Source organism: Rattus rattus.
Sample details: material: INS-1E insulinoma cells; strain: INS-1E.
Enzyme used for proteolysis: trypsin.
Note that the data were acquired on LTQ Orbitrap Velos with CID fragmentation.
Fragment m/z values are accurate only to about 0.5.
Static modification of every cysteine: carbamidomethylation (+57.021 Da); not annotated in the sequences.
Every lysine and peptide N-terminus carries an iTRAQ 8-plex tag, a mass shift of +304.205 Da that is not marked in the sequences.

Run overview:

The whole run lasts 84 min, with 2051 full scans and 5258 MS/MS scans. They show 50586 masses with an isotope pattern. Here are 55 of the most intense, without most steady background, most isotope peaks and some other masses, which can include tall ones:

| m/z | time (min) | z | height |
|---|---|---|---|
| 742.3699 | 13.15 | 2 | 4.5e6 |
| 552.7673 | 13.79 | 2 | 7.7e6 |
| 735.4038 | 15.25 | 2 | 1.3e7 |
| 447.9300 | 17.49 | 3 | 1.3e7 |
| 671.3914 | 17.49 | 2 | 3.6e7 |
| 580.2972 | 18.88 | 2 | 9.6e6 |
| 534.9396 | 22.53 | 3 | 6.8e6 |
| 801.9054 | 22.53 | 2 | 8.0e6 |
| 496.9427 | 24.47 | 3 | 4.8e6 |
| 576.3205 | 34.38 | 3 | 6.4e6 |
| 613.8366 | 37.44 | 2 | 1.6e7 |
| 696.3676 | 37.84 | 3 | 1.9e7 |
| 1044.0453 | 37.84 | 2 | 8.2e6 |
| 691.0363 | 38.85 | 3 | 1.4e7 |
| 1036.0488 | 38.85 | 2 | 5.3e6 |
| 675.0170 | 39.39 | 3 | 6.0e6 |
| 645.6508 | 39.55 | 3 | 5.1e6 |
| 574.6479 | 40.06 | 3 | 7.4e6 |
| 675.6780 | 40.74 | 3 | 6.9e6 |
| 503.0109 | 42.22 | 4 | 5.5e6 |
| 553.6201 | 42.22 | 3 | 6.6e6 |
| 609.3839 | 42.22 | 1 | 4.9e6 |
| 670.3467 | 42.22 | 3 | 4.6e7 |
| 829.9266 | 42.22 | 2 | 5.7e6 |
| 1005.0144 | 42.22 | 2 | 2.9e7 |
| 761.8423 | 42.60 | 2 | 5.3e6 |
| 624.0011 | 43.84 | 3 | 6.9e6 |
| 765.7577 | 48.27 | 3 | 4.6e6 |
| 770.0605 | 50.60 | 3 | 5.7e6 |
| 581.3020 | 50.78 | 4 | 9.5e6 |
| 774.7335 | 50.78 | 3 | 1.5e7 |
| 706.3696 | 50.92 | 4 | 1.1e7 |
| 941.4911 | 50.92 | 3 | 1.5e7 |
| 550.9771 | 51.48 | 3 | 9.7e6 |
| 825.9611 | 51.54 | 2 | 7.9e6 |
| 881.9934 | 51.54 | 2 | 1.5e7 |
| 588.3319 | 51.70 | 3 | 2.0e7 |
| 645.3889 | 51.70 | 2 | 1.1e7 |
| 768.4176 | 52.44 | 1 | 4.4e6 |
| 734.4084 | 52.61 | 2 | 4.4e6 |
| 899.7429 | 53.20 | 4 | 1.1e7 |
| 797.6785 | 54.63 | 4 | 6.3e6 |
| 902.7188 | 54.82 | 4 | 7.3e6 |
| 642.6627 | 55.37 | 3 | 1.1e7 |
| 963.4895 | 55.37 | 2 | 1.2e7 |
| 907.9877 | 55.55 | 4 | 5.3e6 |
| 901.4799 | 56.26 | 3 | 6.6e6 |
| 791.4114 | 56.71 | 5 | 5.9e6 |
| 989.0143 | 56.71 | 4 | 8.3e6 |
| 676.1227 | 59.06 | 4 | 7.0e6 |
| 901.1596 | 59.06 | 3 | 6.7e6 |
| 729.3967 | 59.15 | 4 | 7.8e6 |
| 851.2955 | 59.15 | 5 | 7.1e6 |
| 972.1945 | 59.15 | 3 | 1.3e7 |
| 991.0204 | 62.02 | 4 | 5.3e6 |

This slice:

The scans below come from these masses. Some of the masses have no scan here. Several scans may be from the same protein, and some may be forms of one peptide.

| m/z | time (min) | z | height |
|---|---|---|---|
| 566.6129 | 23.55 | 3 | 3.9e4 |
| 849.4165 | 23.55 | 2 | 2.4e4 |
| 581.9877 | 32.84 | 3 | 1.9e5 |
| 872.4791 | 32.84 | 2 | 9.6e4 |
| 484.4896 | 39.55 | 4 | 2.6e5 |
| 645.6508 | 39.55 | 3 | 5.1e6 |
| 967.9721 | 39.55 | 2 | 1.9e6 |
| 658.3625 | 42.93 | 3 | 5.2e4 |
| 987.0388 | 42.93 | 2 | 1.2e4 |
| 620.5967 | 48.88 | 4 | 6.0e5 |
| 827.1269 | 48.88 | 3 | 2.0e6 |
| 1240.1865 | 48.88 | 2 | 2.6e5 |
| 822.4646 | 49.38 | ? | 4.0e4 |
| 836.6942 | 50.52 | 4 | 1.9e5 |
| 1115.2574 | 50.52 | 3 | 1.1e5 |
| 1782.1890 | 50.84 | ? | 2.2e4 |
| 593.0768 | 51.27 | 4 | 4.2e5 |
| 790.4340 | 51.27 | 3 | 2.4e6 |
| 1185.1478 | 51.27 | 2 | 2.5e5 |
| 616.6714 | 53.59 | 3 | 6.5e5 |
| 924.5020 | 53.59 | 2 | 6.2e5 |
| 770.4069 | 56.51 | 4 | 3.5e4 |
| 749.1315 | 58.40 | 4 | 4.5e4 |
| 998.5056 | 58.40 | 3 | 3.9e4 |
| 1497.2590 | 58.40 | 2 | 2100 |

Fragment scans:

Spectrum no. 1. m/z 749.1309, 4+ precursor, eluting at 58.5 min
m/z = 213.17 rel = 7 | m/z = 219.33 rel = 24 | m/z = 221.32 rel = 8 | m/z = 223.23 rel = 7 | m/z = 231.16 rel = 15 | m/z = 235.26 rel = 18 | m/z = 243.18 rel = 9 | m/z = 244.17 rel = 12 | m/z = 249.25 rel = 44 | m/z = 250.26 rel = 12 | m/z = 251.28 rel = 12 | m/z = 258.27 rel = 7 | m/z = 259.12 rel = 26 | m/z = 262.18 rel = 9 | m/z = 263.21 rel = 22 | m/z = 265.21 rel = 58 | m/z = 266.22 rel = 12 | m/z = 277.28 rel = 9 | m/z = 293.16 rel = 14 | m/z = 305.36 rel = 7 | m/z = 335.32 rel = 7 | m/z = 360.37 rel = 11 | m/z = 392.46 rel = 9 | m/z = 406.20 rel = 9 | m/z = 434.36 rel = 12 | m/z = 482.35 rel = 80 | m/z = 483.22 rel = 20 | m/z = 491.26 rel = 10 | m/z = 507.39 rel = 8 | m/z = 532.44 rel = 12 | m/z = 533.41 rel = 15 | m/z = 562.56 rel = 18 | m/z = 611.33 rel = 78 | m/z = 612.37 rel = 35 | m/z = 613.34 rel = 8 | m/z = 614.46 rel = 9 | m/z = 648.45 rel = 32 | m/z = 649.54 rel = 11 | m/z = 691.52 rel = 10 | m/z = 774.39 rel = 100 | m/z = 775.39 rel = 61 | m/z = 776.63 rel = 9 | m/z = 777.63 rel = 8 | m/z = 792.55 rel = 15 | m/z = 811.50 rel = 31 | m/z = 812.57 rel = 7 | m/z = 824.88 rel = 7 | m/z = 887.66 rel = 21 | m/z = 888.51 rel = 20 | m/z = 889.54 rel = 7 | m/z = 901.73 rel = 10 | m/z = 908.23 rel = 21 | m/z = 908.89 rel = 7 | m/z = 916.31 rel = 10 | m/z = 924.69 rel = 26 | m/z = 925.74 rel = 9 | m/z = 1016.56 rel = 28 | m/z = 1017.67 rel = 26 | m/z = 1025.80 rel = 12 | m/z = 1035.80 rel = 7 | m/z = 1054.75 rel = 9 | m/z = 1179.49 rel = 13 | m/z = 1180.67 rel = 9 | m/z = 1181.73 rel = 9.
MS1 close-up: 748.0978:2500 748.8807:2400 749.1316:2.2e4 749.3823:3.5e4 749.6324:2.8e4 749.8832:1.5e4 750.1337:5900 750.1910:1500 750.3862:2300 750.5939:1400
Putative IDs:
1. EVDYLTEEKVYEIYEFCR, secure, 99%
From: Ubiquitin-protein ligase E3A (Ube3a, A0ABK0L068, Rattus norvegicus)
Fragment annotation: 774.39 y5 | 482.35 y3 | 611.33 y4 | 775.39 y5+i | 612.37 y4+i | 648.45 b3 | 811.50 b4 | 1016.56 y7 | 924.69 b5 | 908.23 b10^2 | 483.22 y3+i | 533.41 b2 | 1179.49 y8 | 434.36 b1 | 649.54 b3+i | 1180.67 y8+i | 925.74 b5+i | 812.57 b4+i | 335.32 y2 | 1035.80 y13^2

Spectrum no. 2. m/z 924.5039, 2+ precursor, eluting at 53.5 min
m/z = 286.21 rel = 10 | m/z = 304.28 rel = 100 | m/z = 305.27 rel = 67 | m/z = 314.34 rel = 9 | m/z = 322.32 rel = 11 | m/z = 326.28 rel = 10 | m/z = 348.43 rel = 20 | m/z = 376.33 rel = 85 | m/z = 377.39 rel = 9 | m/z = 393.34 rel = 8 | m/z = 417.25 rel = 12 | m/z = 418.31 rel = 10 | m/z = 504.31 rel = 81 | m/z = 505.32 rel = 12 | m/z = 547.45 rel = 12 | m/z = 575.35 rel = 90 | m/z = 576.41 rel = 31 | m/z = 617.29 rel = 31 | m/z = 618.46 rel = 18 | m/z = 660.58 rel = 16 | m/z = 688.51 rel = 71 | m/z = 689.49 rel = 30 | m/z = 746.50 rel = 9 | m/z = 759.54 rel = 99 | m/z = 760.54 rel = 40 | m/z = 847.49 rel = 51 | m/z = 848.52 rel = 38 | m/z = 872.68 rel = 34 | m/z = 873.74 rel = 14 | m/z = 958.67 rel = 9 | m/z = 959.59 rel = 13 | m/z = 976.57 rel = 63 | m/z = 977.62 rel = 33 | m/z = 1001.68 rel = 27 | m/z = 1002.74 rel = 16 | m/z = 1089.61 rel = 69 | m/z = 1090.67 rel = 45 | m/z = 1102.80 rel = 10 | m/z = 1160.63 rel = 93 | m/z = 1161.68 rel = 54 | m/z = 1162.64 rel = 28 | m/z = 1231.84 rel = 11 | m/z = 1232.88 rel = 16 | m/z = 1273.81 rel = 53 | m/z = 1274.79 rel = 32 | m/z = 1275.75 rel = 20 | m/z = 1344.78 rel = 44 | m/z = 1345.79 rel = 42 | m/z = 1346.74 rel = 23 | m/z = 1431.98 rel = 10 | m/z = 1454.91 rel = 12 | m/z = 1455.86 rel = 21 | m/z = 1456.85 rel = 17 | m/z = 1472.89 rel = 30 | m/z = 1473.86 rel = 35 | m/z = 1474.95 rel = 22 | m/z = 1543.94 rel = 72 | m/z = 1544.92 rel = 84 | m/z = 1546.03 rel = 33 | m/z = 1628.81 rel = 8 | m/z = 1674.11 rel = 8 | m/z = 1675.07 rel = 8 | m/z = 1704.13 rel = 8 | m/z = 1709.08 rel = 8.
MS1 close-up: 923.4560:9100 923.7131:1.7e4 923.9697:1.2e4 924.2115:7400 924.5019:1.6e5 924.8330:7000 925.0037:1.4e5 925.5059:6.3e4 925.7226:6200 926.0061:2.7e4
Putative IDs:
1. AQALAIETEAELER, secure, 99%
From: Major vault protein (Mvp, Q62667, Rattus norvegicus)
Fragment annotation: 304.28 y2 | 759.54 b5 | 1160.63 y10 | 575.35 b3 | 376.33 b1 | 1544.92 b12 | 504.31 b2 | 688.51 b4 | 1089.61 y9 | 976.57 y8 | 1161.68 y10+i | 1273.81 y11 | 847.49 y7 | 1090.67 y9+i | 1344.78 y12 | 1345.79 y12+i | 760.54 b5+i | 872.68 b6 | 1546.03 b12+i | 977.62 y8+i | 1274.79 y11+i | 617.29 y5 | 576.41 b3+i | 689.49 b4+i | 1472.89 y13 | 1001.68 b7 | 1455.86 y13-NH3 | 348.43 a1 | 1456.85 y13-NH3+i | 1002.74 b7+i | 660.58 a4 | 873.74 b6+i | 959.59 y8-NH3 | 505.32 b2+i | 417.25 y3 | 1454.91 y13-H2O | 547.45 a3 | 1231.84 b9 | 1431.98 b11 | 286.21 y2-H2O | 1102.80 b8 | 377.39 b1+i | 746.50 y6

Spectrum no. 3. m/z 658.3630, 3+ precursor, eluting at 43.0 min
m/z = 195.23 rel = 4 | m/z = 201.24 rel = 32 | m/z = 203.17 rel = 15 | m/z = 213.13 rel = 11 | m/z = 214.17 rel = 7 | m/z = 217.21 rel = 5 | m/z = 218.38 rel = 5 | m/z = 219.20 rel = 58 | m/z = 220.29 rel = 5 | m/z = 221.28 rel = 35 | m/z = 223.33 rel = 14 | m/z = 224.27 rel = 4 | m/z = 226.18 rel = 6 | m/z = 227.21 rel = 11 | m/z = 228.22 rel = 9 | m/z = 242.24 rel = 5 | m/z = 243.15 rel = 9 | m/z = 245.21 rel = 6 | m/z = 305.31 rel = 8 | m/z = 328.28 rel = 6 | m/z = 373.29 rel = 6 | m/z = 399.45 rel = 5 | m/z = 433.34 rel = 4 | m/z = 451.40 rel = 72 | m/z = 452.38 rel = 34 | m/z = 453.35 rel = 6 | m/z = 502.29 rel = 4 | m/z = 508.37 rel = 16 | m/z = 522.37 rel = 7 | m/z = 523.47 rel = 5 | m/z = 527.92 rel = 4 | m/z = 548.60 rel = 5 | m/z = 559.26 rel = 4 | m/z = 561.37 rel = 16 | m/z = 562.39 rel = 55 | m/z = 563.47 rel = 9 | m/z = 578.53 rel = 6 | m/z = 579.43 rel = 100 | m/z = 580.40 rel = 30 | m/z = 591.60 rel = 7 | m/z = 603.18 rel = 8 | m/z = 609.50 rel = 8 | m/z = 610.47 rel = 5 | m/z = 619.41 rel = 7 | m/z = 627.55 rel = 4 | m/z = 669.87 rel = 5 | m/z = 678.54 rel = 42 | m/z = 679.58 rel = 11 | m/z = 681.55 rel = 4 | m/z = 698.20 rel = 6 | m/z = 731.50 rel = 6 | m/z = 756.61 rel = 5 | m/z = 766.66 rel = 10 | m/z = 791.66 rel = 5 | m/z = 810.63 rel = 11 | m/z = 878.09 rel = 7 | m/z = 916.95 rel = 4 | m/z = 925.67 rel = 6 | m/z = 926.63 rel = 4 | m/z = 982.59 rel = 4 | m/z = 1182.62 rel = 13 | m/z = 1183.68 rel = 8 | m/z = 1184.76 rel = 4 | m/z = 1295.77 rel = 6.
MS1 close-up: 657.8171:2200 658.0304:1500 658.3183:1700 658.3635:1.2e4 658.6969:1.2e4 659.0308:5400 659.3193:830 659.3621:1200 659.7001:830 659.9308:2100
Putative IDs:
1. FTQEDEQLVQK, secure, 99%
From: NFX1-type zinc finger-containing protein 1 (Znfx1, Q7TP99, Rattus norvegicus)
Fragment annotation: 579.43 y2 | 451.40 y1 | 562.39 y2-NH3 | 678.54 y3 | 580.40 y2+i | 561.37 y2-H2O | 1182.62 b7 | 679.58 y3+i | 810.63 b4 | 563.47 y2-NH3+i | 1183.68 b7+i | 925.67 b5 | 1295.77 b8 | 791.66 y4 | 926.63 b5+i | 681.55 b3 | 433.34 y1-H2O | 527.92 b6^2

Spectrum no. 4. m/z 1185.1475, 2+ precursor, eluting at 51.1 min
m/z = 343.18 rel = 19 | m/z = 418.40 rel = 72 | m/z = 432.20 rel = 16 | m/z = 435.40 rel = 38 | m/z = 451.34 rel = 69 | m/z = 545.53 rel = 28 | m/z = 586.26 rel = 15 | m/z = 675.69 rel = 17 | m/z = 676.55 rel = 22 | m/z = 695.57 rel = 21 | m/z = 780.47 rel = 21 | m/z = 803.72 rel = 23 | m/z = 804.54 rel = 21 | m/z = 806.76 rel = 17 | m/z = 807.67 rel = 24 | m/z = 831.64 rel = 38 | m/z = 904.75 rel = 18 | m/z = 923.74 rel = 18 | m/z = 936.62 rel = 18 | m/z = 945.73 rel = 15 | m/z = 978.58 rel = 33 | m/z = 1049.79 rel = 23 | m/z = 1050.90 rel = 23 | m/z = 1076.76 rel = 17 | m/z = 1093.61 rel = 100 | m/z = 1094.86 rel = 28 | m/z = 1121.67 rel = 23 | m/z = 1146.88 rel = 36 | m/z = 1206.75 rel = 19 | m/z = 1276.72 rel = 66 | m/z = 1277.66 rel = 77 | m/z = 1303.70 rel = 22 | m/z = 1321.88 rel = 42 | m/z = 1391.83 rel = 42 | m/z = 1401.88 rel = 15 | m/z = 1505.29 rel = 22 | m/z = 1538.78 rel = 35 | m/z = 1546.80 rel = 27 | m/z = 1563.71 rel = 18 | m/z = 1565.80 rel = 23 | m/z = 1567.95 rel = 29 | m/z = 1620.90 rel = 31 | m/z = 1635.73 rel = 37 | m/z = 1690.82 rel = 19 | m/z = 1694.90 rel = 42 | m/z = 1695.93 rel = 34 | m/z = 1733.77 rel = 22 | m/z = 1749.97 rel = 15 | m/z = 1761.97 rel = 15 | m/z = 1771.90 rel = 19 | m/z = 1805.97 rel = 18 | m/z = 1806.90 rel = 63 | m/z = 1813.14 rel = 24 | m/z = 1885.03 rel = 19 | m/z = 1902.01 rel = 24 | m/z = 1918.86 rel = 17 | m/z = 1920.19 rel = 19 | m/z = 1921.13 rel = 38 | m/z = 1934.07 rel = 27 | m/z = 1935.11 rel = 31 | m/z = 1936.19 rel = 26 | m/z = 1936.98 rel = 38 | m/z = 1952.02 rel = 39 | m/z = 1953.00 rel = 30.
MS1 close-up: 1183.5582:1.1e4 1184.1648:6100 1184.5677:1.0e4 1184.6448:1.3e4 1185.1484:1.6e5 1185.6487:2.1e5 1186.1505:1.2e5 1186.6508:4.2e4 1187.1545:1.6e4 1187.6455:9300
Putative IDs:
1. IQEGVFDINNEANGIK, secure, 99%
From: Ras-related protein Rab-2A (Rab2a, P05712, Rattus norvegicus)
Fragment annotation: 1093.61 b7 | 418.40 b1 | 451.34 y1 | 1276.72 y9 | 1806.90 y14-NH3 | 1391.83 y10 | 1694.90 y13 | 1952.02 y15 | 831.64 b5 | 1538.78 y11 | 1695.93 y13+i | 978.58 b6 | 1935.11 y15-H2O+i | 1620.90 y12-NH3 | 1953.00 y15+i | 1546.80 b11-NH3 | 1934.07 y15-H2O | 1902.01 b15-NH3 | 1049.79 y7 | 1303.70 b9-NH3 | 1206.75 b8 | 1805.97 b14 or y14-H2O | 1563.71 b11 | 1918.86 b15

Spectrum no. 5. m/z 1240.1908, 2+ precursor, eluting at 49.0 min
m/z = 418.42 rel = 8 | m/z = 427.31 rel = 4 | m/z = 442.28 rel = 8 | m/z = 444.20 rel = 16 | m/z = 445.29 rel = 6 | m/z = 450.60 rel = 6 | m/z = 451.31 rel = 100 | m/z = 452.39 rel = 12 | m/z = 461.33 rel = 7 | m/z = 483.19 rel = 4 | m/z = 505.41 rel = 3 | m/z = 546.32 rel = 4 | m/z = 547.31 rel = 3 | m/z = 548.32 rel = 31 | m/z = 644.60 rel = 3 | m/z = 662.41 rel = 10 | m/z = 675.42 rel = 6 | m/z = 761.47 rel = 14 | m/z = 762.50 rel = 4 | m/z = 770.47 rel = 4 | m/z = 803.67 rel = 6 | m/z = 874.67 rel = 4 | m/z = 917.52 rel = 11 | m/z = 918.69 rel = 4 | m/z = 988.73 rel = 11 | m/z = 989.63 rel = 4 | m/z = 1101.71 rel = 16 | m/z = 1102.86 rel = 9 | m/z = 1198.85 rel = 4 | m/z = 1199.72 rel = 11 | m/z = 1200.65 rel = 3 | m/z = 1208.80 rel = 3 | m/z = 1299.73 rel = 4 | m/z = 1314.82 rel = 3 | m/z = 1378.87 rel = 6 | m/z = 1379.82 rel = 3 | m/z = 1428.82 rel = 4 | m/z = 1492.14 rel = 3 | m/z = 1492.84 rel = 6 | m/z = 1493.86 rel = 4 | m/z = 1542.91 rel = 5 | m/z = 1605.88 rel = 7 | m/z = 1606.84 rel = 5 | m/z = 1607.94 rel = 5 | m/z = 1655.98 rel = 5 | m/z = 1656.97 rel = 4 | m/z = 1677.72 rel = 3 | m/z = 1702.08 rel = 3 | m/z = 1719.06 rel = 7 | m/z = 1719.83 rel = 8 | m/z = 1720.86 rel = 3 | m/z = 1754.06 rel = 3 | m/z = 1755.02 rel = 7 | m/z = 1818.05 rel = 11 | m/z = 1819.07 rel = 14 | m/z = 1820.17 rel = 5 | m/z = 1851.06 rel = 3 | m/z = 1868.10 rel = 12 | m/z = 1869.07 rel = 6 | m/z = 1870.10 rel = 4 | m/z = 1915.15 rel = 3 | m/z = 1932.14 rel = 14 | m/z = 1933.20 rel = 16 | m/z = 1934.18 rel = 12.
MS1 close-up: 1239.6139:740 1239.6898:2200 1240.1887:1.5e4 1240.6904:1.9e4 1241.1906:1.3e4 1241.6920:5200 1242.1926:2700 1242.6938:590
Putative IDs:
1. LQEQNAIDM[+15.9949]EIIVNPK, secure, 99%
From: UTP--glucose-1-phosphate uridylyltransferase (Ugp2, A0A9K3Y8H8, Rattus norvegicus)
Fragment annotation: 451.31 y1 | 548.32 y2 | 1101.71 b7 | 1933.20 b14+i | 1932.14 b14 | 1819.07 b13+i | 761.47 y4 | 452.39 y1+i | 988.73 b6 | 1199.72 b8-NH3 | 1818.05 b13 | 917.52 b5 | 662.41 y3 | 1102.86 b7+i | 418.42 b1 | 1719.06 b12 | 1605.88 b11 | 1378.87 y9 | 675.42 b3 | 803.67 b4 | 1492.84 b10 | 1606.84 b11+i | 918.69 b5+i | 989.63 b6+i | 546.32 b2 | 762.50 y4+i | 874.67 y5 | 1493.86 b10+i | 1198.85 b8-H2O | 1200.65 b8-NH3+i | 644.60 y3-H2O | 1915.15 b14-NH3 | 1702.08 b12-NH3 | 1379.82 y9+i

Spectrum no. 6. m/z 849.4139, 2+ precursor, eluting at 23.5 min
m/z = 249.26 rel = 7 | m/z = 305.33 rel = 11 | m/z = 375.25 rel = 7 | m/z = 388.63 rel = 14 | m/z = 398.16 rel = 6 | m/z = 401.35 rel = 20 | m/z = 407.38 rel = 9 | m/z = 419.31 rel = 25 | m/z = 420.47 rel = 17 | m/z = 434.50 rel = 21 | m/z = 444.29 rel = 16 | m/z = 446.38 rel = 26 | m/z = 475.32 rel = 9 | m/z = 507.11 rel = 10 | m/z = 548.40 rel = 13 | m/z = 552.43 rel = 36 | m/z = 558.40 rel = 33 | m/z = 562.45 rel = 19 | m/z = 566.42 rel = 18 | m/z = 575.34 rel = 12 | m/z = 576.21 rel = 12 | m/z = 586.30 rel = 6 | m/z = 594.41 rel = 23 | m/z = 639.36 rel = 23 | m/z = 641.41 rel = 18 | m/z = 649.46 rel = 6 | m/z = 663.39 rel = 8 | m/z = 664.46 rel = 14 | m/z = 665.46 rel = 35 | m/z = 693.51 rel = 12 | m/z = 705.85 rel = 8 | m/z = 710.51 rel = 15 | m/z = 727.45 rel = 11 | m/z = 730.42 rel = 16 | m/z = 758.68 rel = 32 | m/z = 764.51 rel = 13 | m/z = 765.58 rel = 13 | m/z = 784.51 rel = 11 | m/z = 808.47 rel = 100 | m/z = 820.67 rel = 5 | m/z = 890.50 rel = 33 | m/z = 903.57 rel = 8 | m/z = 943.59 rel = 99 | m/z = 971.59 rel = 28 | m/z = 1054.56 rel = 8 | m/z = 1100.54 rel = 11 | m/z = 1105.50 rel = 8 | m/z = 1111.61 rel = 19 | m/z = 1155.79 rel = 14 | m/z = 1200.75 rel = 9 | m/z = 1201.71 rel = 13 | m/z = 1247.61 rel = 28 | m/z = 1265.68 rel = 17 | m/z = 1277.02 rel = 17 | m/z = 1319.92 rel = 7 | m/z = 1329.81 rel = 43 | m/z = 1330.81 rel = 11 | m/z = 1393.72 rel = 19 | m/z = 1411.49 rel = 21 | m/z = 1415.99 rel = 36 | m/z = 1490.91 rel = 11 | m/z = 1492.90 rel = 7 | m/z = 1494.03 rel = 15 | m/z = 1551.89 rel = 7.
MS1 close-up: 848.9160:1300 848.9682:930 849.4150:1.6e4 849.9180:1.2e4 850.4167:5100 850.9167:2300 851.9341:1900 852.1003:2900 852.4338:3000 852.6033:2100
Putative IDs:
1. ECVDYM[+15.9949]EK, probable, 95%
From: RalA-binding protein 1 (Ralbp1, Q62796, Rattus norvegicus)
Fragment annotation: 808.47 b4 | 665.46 a3 | 890.50 y4 | 1247.61 b7 | 971.59 b5 | 594.41 b2 | 434.50 b1 | 562.45 y2-H2O | 566.42 a2 | 710.51 y3-NH3 | 693.51 b3 | 727.45 y3 | 1100.54 b6-H2O

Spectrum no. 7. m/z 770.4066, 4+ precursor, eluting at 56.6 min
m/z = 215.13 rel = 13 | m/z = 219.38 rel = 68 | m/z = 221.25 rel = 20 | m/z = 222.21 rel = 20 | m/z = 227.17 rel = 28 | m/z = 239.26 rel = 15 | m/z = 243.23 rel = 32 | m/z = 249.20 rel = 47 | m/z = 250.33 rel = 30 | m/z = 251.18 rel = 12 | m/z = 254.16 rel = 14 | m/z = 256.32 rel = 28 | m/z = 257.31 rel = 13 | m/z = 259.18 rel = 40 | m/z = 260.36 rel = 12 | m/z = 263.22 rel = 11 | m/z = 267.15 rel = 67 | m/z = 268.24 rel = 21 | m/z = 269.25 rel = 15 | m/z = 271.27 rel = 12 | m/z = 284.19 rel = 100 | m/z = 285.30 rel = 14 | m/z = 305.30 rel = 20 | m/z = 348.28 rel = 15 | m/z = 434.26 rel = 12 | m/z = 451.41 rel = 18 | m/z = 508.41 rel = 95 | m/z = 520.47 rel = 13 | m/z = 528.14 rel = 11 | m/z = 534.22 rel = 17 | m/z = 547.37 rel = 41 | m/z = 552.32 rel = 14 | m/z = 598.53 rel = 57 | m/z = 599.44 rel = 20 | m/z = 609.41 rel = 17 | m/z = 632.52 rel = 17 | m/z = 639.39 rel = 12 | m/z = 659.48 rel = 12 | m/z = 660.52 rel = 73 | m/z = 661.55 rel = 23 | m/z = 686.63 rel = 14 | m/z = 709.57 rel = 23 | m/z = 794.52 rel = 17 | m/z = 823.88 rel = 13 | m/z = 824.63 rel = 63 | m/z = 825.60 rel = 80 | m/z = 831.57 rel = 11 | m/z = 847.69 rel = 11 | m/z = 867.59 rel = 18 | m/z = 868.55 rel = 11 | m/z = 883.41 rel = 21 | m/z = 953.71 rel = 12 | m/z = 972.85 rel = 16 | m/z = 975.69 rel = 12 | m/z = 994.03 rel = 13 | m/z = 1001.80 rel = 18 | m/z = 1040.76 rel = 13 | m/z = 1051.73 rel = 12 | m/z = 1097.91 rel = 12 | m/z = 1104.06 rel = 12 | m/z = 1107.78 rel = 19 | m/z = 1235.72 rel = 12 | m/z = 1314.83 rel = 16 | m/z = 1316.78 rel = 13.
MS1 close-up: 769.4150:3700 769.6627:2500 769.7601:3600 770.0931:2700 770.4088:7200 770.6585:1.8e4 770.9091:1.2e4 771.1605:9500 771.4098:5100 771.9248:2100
Putative IDs: unidentified

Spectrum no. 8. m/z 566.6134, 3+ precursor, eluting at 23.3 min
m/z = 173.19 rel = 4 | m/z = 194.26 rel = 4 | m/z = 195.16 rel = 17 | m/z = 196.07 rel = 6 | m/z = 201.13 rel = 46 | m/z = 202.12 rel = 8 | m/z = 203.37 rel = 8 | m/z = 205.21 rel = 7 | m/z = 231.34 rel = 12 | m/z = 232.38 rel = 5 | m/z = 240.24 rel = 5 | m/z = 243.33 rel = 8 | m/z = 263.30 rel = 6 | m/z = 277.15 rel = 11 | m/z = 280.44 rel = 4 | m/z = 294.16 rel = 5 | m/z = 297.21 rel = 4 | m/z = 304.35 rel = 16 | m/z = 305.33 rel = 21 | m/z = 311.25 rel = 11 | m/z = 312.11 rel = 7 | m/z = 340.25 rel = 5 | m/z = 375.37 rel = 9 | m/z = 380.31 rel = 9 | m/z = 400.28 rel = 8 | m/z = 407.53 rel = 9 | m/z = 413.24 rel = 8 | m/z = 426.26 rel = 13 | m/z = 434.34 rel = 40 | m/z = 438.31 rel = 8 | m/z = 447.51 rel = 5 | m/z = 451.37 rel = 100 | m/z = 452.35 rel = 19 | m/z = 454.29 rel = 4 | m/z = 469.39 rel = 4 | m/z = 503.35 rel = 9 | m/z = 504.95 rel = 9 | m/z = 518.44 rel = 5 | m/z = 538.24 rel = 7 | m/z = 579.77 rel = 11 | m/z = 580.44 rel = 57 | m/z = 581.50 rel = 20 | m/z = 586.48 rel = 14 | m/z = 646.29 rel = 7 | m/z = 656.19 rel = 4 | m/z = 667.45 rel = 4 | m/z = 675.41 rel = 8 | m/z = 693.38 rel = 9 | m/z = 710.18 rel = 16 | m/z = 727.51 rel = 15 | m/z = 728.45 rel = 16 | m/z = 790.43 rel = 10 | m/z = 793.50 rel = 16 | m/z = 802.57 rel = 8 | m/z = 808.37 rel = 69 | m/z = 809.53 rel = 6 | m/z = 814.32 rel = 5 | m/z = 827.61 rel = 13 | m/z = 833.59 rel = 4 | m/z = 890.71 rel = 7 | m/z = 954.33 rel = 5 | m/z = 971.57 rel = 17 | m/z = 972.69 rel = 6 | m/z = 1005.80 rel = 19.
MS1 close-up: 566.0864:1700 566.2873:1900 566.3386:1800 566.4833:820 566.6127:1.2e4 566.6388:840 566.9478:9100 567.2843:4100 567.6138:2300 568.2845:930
Same neutral mass as scan 6, in a different charge state and at about the same time. Recurring here: scan 6's b1, b3, b4, b5 and y3.
Putative IDs:
1. ECVDYM[+15.9949]EK, secure, 98%
From: RalA-binding protein 1 (Ralbp1, Q62796, Rattus norvegicus)
Fragment annotation: 451.37 y1 | 808.37 b4 | 580.44 y2 | 434.34 b1 | 581.50 y2+i | 452.35 y1+i | 971.57 b5 | 727.51 y3 | 790.43 b4-H2O | 503.35 y5^2 | 693.38 b3 | 675.41 b3-H2O | 972.69 b5+i | 809.53 b4+i

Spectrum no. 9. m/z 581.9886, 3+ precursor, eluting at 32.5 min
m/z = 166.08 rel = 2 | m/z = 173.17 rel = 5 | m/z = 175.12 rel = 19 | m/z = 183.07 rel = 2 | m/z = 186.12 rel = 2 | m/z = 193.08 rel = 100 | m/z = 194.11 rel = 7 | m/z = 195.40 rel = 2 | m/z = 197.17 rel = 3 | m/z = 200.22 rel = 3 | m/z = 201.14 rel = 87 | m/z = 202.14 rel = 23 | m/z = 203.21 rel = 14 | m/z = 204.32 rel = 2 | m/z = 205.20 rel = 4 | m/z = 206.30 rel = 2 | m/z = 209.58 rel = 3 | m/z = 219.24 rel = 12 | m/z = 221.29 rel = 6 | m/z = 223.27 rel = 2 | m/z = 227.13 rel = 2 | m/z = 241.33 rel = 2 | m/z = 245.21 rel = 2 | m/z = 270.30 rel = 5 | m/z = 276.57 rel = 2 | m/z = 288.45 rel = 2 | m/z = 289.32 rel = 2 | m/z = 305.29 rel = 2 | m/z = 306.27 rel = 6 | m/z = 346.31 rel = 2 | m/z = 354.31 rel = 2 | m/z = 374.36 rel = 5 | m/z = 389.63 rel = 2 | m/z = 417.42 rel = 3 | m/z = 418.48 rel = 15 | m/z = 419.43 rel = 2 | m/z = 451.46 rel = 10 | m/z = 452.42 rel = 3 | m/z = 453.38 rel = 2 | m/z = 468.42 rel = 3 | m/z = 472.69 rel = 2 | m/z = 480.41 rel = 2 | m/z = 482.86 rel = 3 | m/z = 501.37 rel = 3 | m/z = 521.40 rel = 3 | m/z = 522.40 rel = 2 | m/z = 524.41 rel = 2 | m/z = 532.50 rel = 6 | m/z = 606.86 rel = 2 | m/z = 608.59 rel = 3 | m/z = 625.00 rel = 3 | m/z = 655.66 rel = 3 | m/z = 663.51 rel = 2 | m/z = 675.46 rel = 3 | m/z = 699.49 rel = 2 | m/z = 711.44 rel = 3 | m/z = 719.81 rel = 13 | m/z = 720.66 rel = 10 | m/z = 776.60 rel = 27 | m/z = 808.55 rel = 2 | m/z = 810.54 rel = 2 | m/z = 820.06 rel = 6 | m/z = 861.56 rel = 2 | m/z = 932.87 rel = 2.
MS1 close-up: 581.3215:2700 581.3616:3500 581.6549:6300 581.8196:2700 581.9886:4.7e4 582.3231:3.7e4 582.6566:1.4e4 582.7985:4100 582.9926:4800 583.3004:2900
Putative IDs:
1. LNKTDEEISS, secure, 98%
From: Syntaxin-binding protein 1 (Stxbp1, P61765, Rattus norvegicus)
Fragment annotation: 193.08 y2 | 776.60 b8^2 | 175.12 y2-H2O | 418.48 b1 | 719.81 b7^2 | 532.50 b2 | 306.27 y3 | 419.43 b1+i

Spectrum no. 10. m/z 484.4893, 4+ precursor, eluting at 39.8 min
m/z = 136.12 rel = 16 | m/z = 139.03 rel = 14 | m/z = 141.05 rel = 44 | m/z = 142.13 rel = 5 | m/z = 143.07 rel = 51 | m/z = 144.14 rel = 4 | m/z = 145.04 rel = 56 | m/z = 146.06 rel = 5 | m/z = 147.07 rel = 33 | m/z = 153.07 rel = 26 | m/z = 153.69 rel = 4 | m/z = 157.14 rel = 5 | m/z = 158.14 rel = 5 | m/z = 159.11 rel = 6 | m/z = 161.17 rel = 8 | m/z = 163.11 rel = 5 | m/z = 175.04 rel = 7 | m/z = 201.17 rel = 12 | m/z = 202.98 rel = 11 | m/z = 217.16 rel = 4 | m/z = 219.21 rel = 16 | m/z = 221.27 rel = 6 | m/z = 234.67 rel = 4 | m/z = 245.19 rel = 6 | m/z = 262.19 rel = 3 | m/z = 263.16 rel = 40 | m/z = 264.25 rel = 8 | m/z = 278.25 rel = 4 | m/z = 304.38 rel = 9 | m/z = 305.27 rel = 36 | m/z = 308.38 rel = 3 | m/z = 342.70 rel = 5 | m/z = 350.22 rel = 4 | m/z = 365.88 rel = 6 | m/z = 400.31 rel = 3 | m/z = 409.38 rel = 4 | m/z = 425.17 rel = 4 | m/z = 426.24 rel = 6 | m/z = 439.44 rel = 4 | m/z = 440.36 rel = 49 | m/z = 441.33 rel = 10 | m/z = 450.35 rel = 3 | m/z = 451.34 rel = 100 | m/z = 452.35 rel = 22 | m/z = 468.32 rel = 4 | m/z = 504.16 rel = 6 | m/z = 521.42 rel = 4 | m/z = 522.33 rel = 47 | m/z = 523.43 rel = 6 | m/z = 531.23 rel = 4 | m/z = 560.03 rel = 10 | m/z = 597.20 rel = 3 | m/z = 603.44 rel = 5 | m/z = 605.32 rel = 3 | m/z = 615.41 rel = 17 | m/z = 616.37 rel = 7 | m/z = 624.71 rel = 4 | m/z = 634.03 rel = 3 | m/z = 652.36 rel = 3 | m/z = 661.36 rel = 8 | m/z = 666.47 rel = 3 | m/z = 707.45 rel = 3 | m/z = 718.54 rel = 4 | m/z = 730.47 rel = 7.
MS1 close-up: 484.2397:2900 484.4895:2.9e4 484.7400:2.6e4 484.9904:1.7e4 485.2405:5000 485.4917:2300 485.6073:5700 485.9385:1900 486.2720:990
Putative IDs:
1. YFDSGDYNM[+15.9949]AK, secure, 99%
From: Alpha-endosulfine (Ensa, P60841, Rattus norvegicus) (or a close relative)
Fragment annotation: 451.34 y1 | 440.36 a1 | 522.33 y2 | 452.35 y1+i | 615.41 b2 | 136.12 Imm-Y | 560.03 y7^2 | 730.47 b3 | 616.37 b2+i | 523.43 y2+i | 603.44 y8^2 | 468.32 b1

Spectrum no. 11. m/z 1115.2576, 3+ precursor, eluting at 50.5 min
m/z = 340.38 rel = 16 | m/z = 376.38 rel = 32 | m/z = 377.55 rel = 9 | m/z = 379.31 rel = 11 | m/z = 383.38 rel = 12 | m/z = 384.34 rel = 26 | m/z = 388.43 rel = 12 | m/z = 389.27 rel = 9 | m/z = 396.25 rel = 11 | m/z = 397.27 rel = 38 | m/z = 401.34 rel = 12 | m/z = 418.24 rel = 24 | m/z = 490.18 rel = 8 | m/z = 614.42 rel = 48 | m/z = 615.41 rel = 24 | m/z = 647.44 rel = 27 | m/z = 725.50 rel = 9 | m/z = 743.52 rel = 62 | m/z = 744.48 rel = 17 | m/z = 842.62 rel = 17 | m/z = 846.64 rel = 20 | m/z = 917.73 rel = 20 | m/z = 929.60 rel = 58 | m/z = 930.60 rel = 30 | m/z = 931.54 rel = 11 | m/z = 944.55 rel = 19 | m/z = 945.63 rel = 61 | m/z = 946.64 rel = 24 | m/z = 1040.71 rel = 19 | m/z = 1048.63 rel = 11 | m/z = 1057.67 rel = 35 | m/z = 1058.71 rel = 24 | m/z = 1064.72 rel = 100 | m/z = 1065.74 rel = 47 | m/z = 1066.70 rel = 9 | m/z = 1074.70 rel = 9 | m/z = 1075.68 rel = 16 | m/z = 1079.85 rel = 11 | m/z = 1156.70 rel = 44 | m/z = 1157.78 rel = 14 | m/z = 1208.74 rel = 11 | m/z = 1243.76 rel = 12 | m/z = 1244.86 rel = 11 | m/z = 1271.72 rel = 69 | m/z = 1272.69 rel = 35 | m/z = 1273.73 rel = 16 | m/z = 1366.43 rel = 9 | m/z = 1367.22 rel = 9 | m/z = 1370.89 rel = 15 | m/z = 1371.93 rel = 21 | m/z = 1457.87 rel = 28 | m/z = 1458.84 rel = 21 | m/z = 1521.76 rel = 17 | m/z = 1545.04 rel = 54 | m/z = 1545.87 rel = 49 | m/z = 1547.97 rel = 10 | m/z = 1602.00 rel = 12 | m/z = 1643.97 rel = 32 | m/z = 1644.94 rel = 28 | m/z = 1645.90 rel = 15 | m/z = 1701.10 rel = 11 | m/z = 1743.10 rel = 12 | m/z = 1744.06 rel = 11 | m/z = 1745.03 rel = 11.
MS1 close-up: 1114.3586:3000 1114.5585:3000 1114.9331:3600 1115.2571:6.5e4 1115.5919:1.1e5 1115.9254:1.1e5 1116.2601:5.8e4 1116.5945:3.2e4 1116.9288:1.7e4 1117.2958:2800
Putative IDs:
1. ARDQAVFPQNGLVVSSVDVQSVEPVDQR, secure, 99%
From: Major vault protein (Mvp, Q62667, Rattus norvegicus)
Fragment annotation: 1064.72 a7 | 1271.72 y11 | 743.52 y6 | 945.63 b6 | 929.60 y8 | 1545.04 y14 | 1545.87 y14+i | 614.42 y5 | 1156.70 y10 | 1057.67 y9 | 1272.69 y11+i | 376.38 b1 | 1643.97 y15 | 930.60 y8+i | 1644.94 y15+i | 1457.87 y13 | 647.44 b3 | 1058.71 y9+i | 615.41 y5+i | 946.64 b6+i | 418.24 y3 | 1458.84 y13+i | 846.64 b5 | 1040.71 y9-NH3 | 1521.76 b26^2 | 842.62 y7 | 744.48 y6+i | 1075.68 b7-NH3 | 1370.89 y12 | 1157.78 y10+i | 1602.00 b12 | 1743.10 y16 | 401.34 y3-NH3 | 388.43 b4^2 | 1701.10 b13 | 1744.06 y16+i | 377.55 b1+i | 1074.70 b7-H2O | 725.50 y6-H2O

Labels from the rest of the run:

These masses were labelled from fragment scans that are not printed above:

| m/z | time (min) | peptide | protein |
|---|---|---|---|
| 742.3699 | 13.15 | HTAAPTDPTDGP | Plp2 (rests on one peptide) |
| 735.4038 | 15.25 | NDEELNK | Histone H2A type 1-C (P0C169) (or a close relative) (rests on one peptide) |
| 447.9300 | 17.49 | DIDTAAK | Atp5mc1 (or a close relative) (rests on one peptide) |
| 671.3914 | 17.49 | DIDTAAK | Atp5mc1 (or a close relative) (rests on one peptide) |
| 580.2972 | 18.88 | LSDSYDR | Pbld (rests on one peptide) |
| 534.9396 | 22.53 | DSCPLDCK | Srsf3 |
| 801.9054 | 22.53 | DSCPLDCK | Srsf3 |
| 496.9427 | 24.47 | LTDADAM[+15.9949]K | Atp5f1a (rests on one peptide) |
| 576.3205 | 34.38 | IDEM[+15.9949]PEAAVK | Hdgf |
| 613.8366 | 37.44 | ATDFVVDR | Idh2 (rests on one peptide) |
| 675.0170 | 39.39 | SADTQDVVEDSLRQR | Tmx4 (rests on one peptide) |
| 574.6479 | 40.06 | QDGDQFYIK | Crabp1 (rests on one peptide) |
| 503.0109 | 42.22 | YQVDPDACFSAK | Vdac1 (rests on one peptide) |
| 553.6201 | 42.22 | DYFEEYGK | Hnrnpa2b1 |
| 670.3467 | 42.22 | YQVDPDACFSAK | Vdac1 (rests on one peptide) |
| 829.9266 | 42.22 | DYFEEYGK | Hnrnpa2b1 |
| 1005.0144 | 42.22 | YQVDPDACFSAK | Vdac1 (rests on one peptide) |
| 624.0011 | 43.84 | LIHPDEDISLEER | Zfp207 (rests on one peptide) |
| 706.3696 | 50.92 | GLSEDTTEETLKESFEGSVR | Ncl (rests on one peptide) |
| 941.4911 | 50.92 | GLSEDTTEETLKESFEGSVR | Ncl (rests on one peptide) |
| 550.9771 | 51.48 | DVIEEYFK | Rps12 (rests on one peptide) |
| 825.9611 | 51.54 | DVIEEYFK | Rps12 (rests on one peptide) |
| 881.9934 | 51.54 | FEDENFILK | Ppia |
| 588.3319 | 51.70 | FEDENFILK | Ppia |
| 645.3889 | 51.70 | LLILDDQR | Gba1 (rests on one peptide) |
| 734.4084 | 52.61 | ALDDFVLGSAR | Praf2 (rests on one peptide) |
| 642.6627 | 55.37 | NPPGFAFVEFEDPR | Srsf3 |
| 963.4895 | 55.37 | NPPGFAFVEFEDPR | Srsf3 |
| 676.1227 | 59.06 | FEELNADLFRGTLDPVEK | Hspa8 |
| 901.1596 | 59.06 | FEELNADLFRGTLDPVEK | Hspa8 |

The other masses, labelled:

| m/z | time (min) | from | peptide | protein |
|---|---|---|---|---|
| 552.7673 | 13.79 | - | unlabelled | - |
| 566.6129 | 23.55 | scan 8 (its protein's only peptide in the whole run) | ECVDYM[+15.9949]EK | Ralbp1 (rests on one peptide) |
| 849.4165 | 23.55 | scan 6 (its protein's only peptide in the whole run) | ECVDYM[+15.9949]EK | Ralbp1 (rests on one peptide) |
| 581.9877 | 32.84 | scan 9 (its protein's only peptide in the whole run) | LNKTDEEISS | Stxbp1 (rests on one peptide) |
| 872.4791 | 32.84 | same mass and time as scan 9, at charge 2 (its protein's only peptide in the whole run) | LNKTDEEISS | Stxbp1 (rests on one peptide) |
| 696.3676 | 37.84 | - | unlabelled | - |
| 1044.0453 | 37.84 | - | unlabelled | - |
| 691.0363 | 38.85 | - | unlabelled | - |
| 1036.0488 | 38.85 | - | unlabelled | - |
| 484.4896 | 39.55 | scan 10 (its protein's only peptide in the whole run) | YFDSGDYNM[+15.9949]AK | Ensa (or a close relative) (rests on one peptide) |
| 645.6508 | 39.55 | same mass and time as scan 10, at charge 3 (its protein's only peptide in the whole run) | YFDSGDYNM[+15.9949]AK | Ensa (or a close relative) (rests on one peptide) |
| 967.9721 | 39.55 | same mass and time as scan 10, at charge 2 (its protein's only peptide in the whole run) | YFDSGDYNM[+15.9949]AK | Ensa (or a close relative) (rests on one peptide) |
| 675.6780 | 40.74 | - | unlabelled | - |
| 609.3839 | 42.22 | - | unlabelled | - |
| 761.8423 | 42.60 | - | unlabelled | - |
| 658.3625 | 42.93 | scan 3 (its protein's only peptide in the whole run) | FTQEDEQLVQK | Znfx1 (rests on one peptide) |
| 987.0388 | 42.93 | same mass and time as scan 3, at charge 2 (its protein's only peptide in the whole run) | FTQEDEQLVQK | Znfx1 (rests on one peptide) |
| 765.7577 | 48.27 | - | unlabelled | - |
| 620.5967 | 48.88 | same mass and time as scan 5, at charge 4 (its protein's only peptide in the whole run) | LQEQNAIDM[+15.9949]EIIVNPK | Ugp2 (rests on one peptide) |
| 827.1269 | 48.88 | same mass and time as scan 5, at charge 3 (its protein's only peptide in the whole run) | LQEQNAIDM[+15.9949]EIIVNPK | Ugp2 (rests on one peptide) |
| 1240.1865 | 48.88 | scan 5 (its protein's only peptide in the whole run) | LQEQNAIDM[+15.9949]EIIVNPK | Ugp2 (rests on one peptide) |
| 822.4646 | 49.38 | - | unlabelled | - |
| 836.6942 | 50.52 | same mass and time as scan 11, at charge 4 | ARDQAVFPQNGLVVSSVDVQSVEPVDQR | Mvp |
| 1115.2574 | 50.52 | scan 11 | ARDQAVFPQNGLVVSSVDVQSVEPVDQR | Mvp |
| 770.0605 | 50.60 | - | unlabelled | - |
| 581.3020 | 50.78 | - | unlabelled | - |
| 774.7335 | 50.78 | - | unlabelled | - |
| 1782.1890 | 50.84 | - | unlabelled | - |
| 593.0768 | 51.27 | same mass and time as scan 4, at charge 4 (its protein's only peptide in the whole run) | IQEGVFDINNEANGIK | Rab2a (rests on one peptide) |
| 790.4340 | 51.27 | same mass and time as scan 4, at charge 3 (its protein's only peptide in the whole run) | IQEGVFDINNEANGIK | Rab2a (rests on one peptide) |
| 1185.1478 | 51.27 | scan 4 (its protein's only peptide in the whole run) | IQEGVFDINNEANGIK | Rab2a (rests on one peptide) |
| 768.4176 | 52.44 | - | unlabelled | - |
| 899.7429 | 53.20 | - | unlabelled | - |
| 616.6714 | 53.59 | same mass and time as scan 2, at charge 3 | AQALAIETEAELER | Mvp |
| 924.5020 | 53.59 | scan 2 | AQALAIETEAELER | Mvp |
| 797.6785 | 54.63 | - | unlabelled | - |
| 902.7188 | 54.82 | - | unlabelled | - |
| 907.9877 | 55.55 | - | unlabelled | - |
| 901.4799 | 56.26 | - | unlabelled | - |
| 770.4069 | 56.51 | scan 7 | unlabelled | - |
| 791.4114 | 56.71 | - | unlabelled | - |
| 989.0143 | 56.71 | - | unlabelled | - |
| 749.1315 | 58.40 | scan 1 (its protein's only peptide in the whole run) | EVDYLTEEKVYEIYEFCR | Ube3a (rests on one peptide) |
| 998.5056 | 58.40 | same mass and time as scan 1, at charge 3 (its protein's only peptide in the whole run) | EVDYLTEEKVYEIYEFCR | Ube3a (rests on one peptide) |
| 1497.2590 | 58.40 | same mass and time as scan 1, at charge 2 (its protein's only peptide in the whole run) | EVDYLTEEKVYEIYEFCR | Ube3a (rests on one peptide) |
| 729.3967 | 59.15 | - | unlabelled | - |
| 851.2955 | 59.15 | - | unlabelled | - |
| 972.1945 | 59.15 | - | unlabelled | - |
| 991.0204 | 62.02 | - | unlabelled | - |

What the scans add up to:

- Scans 2 and 11: 2 peptides of Major vault protein (Mvp, Q62667, Rattus norvegicus). These scans cover residues 622-649 and 748-761 of its 861 residues.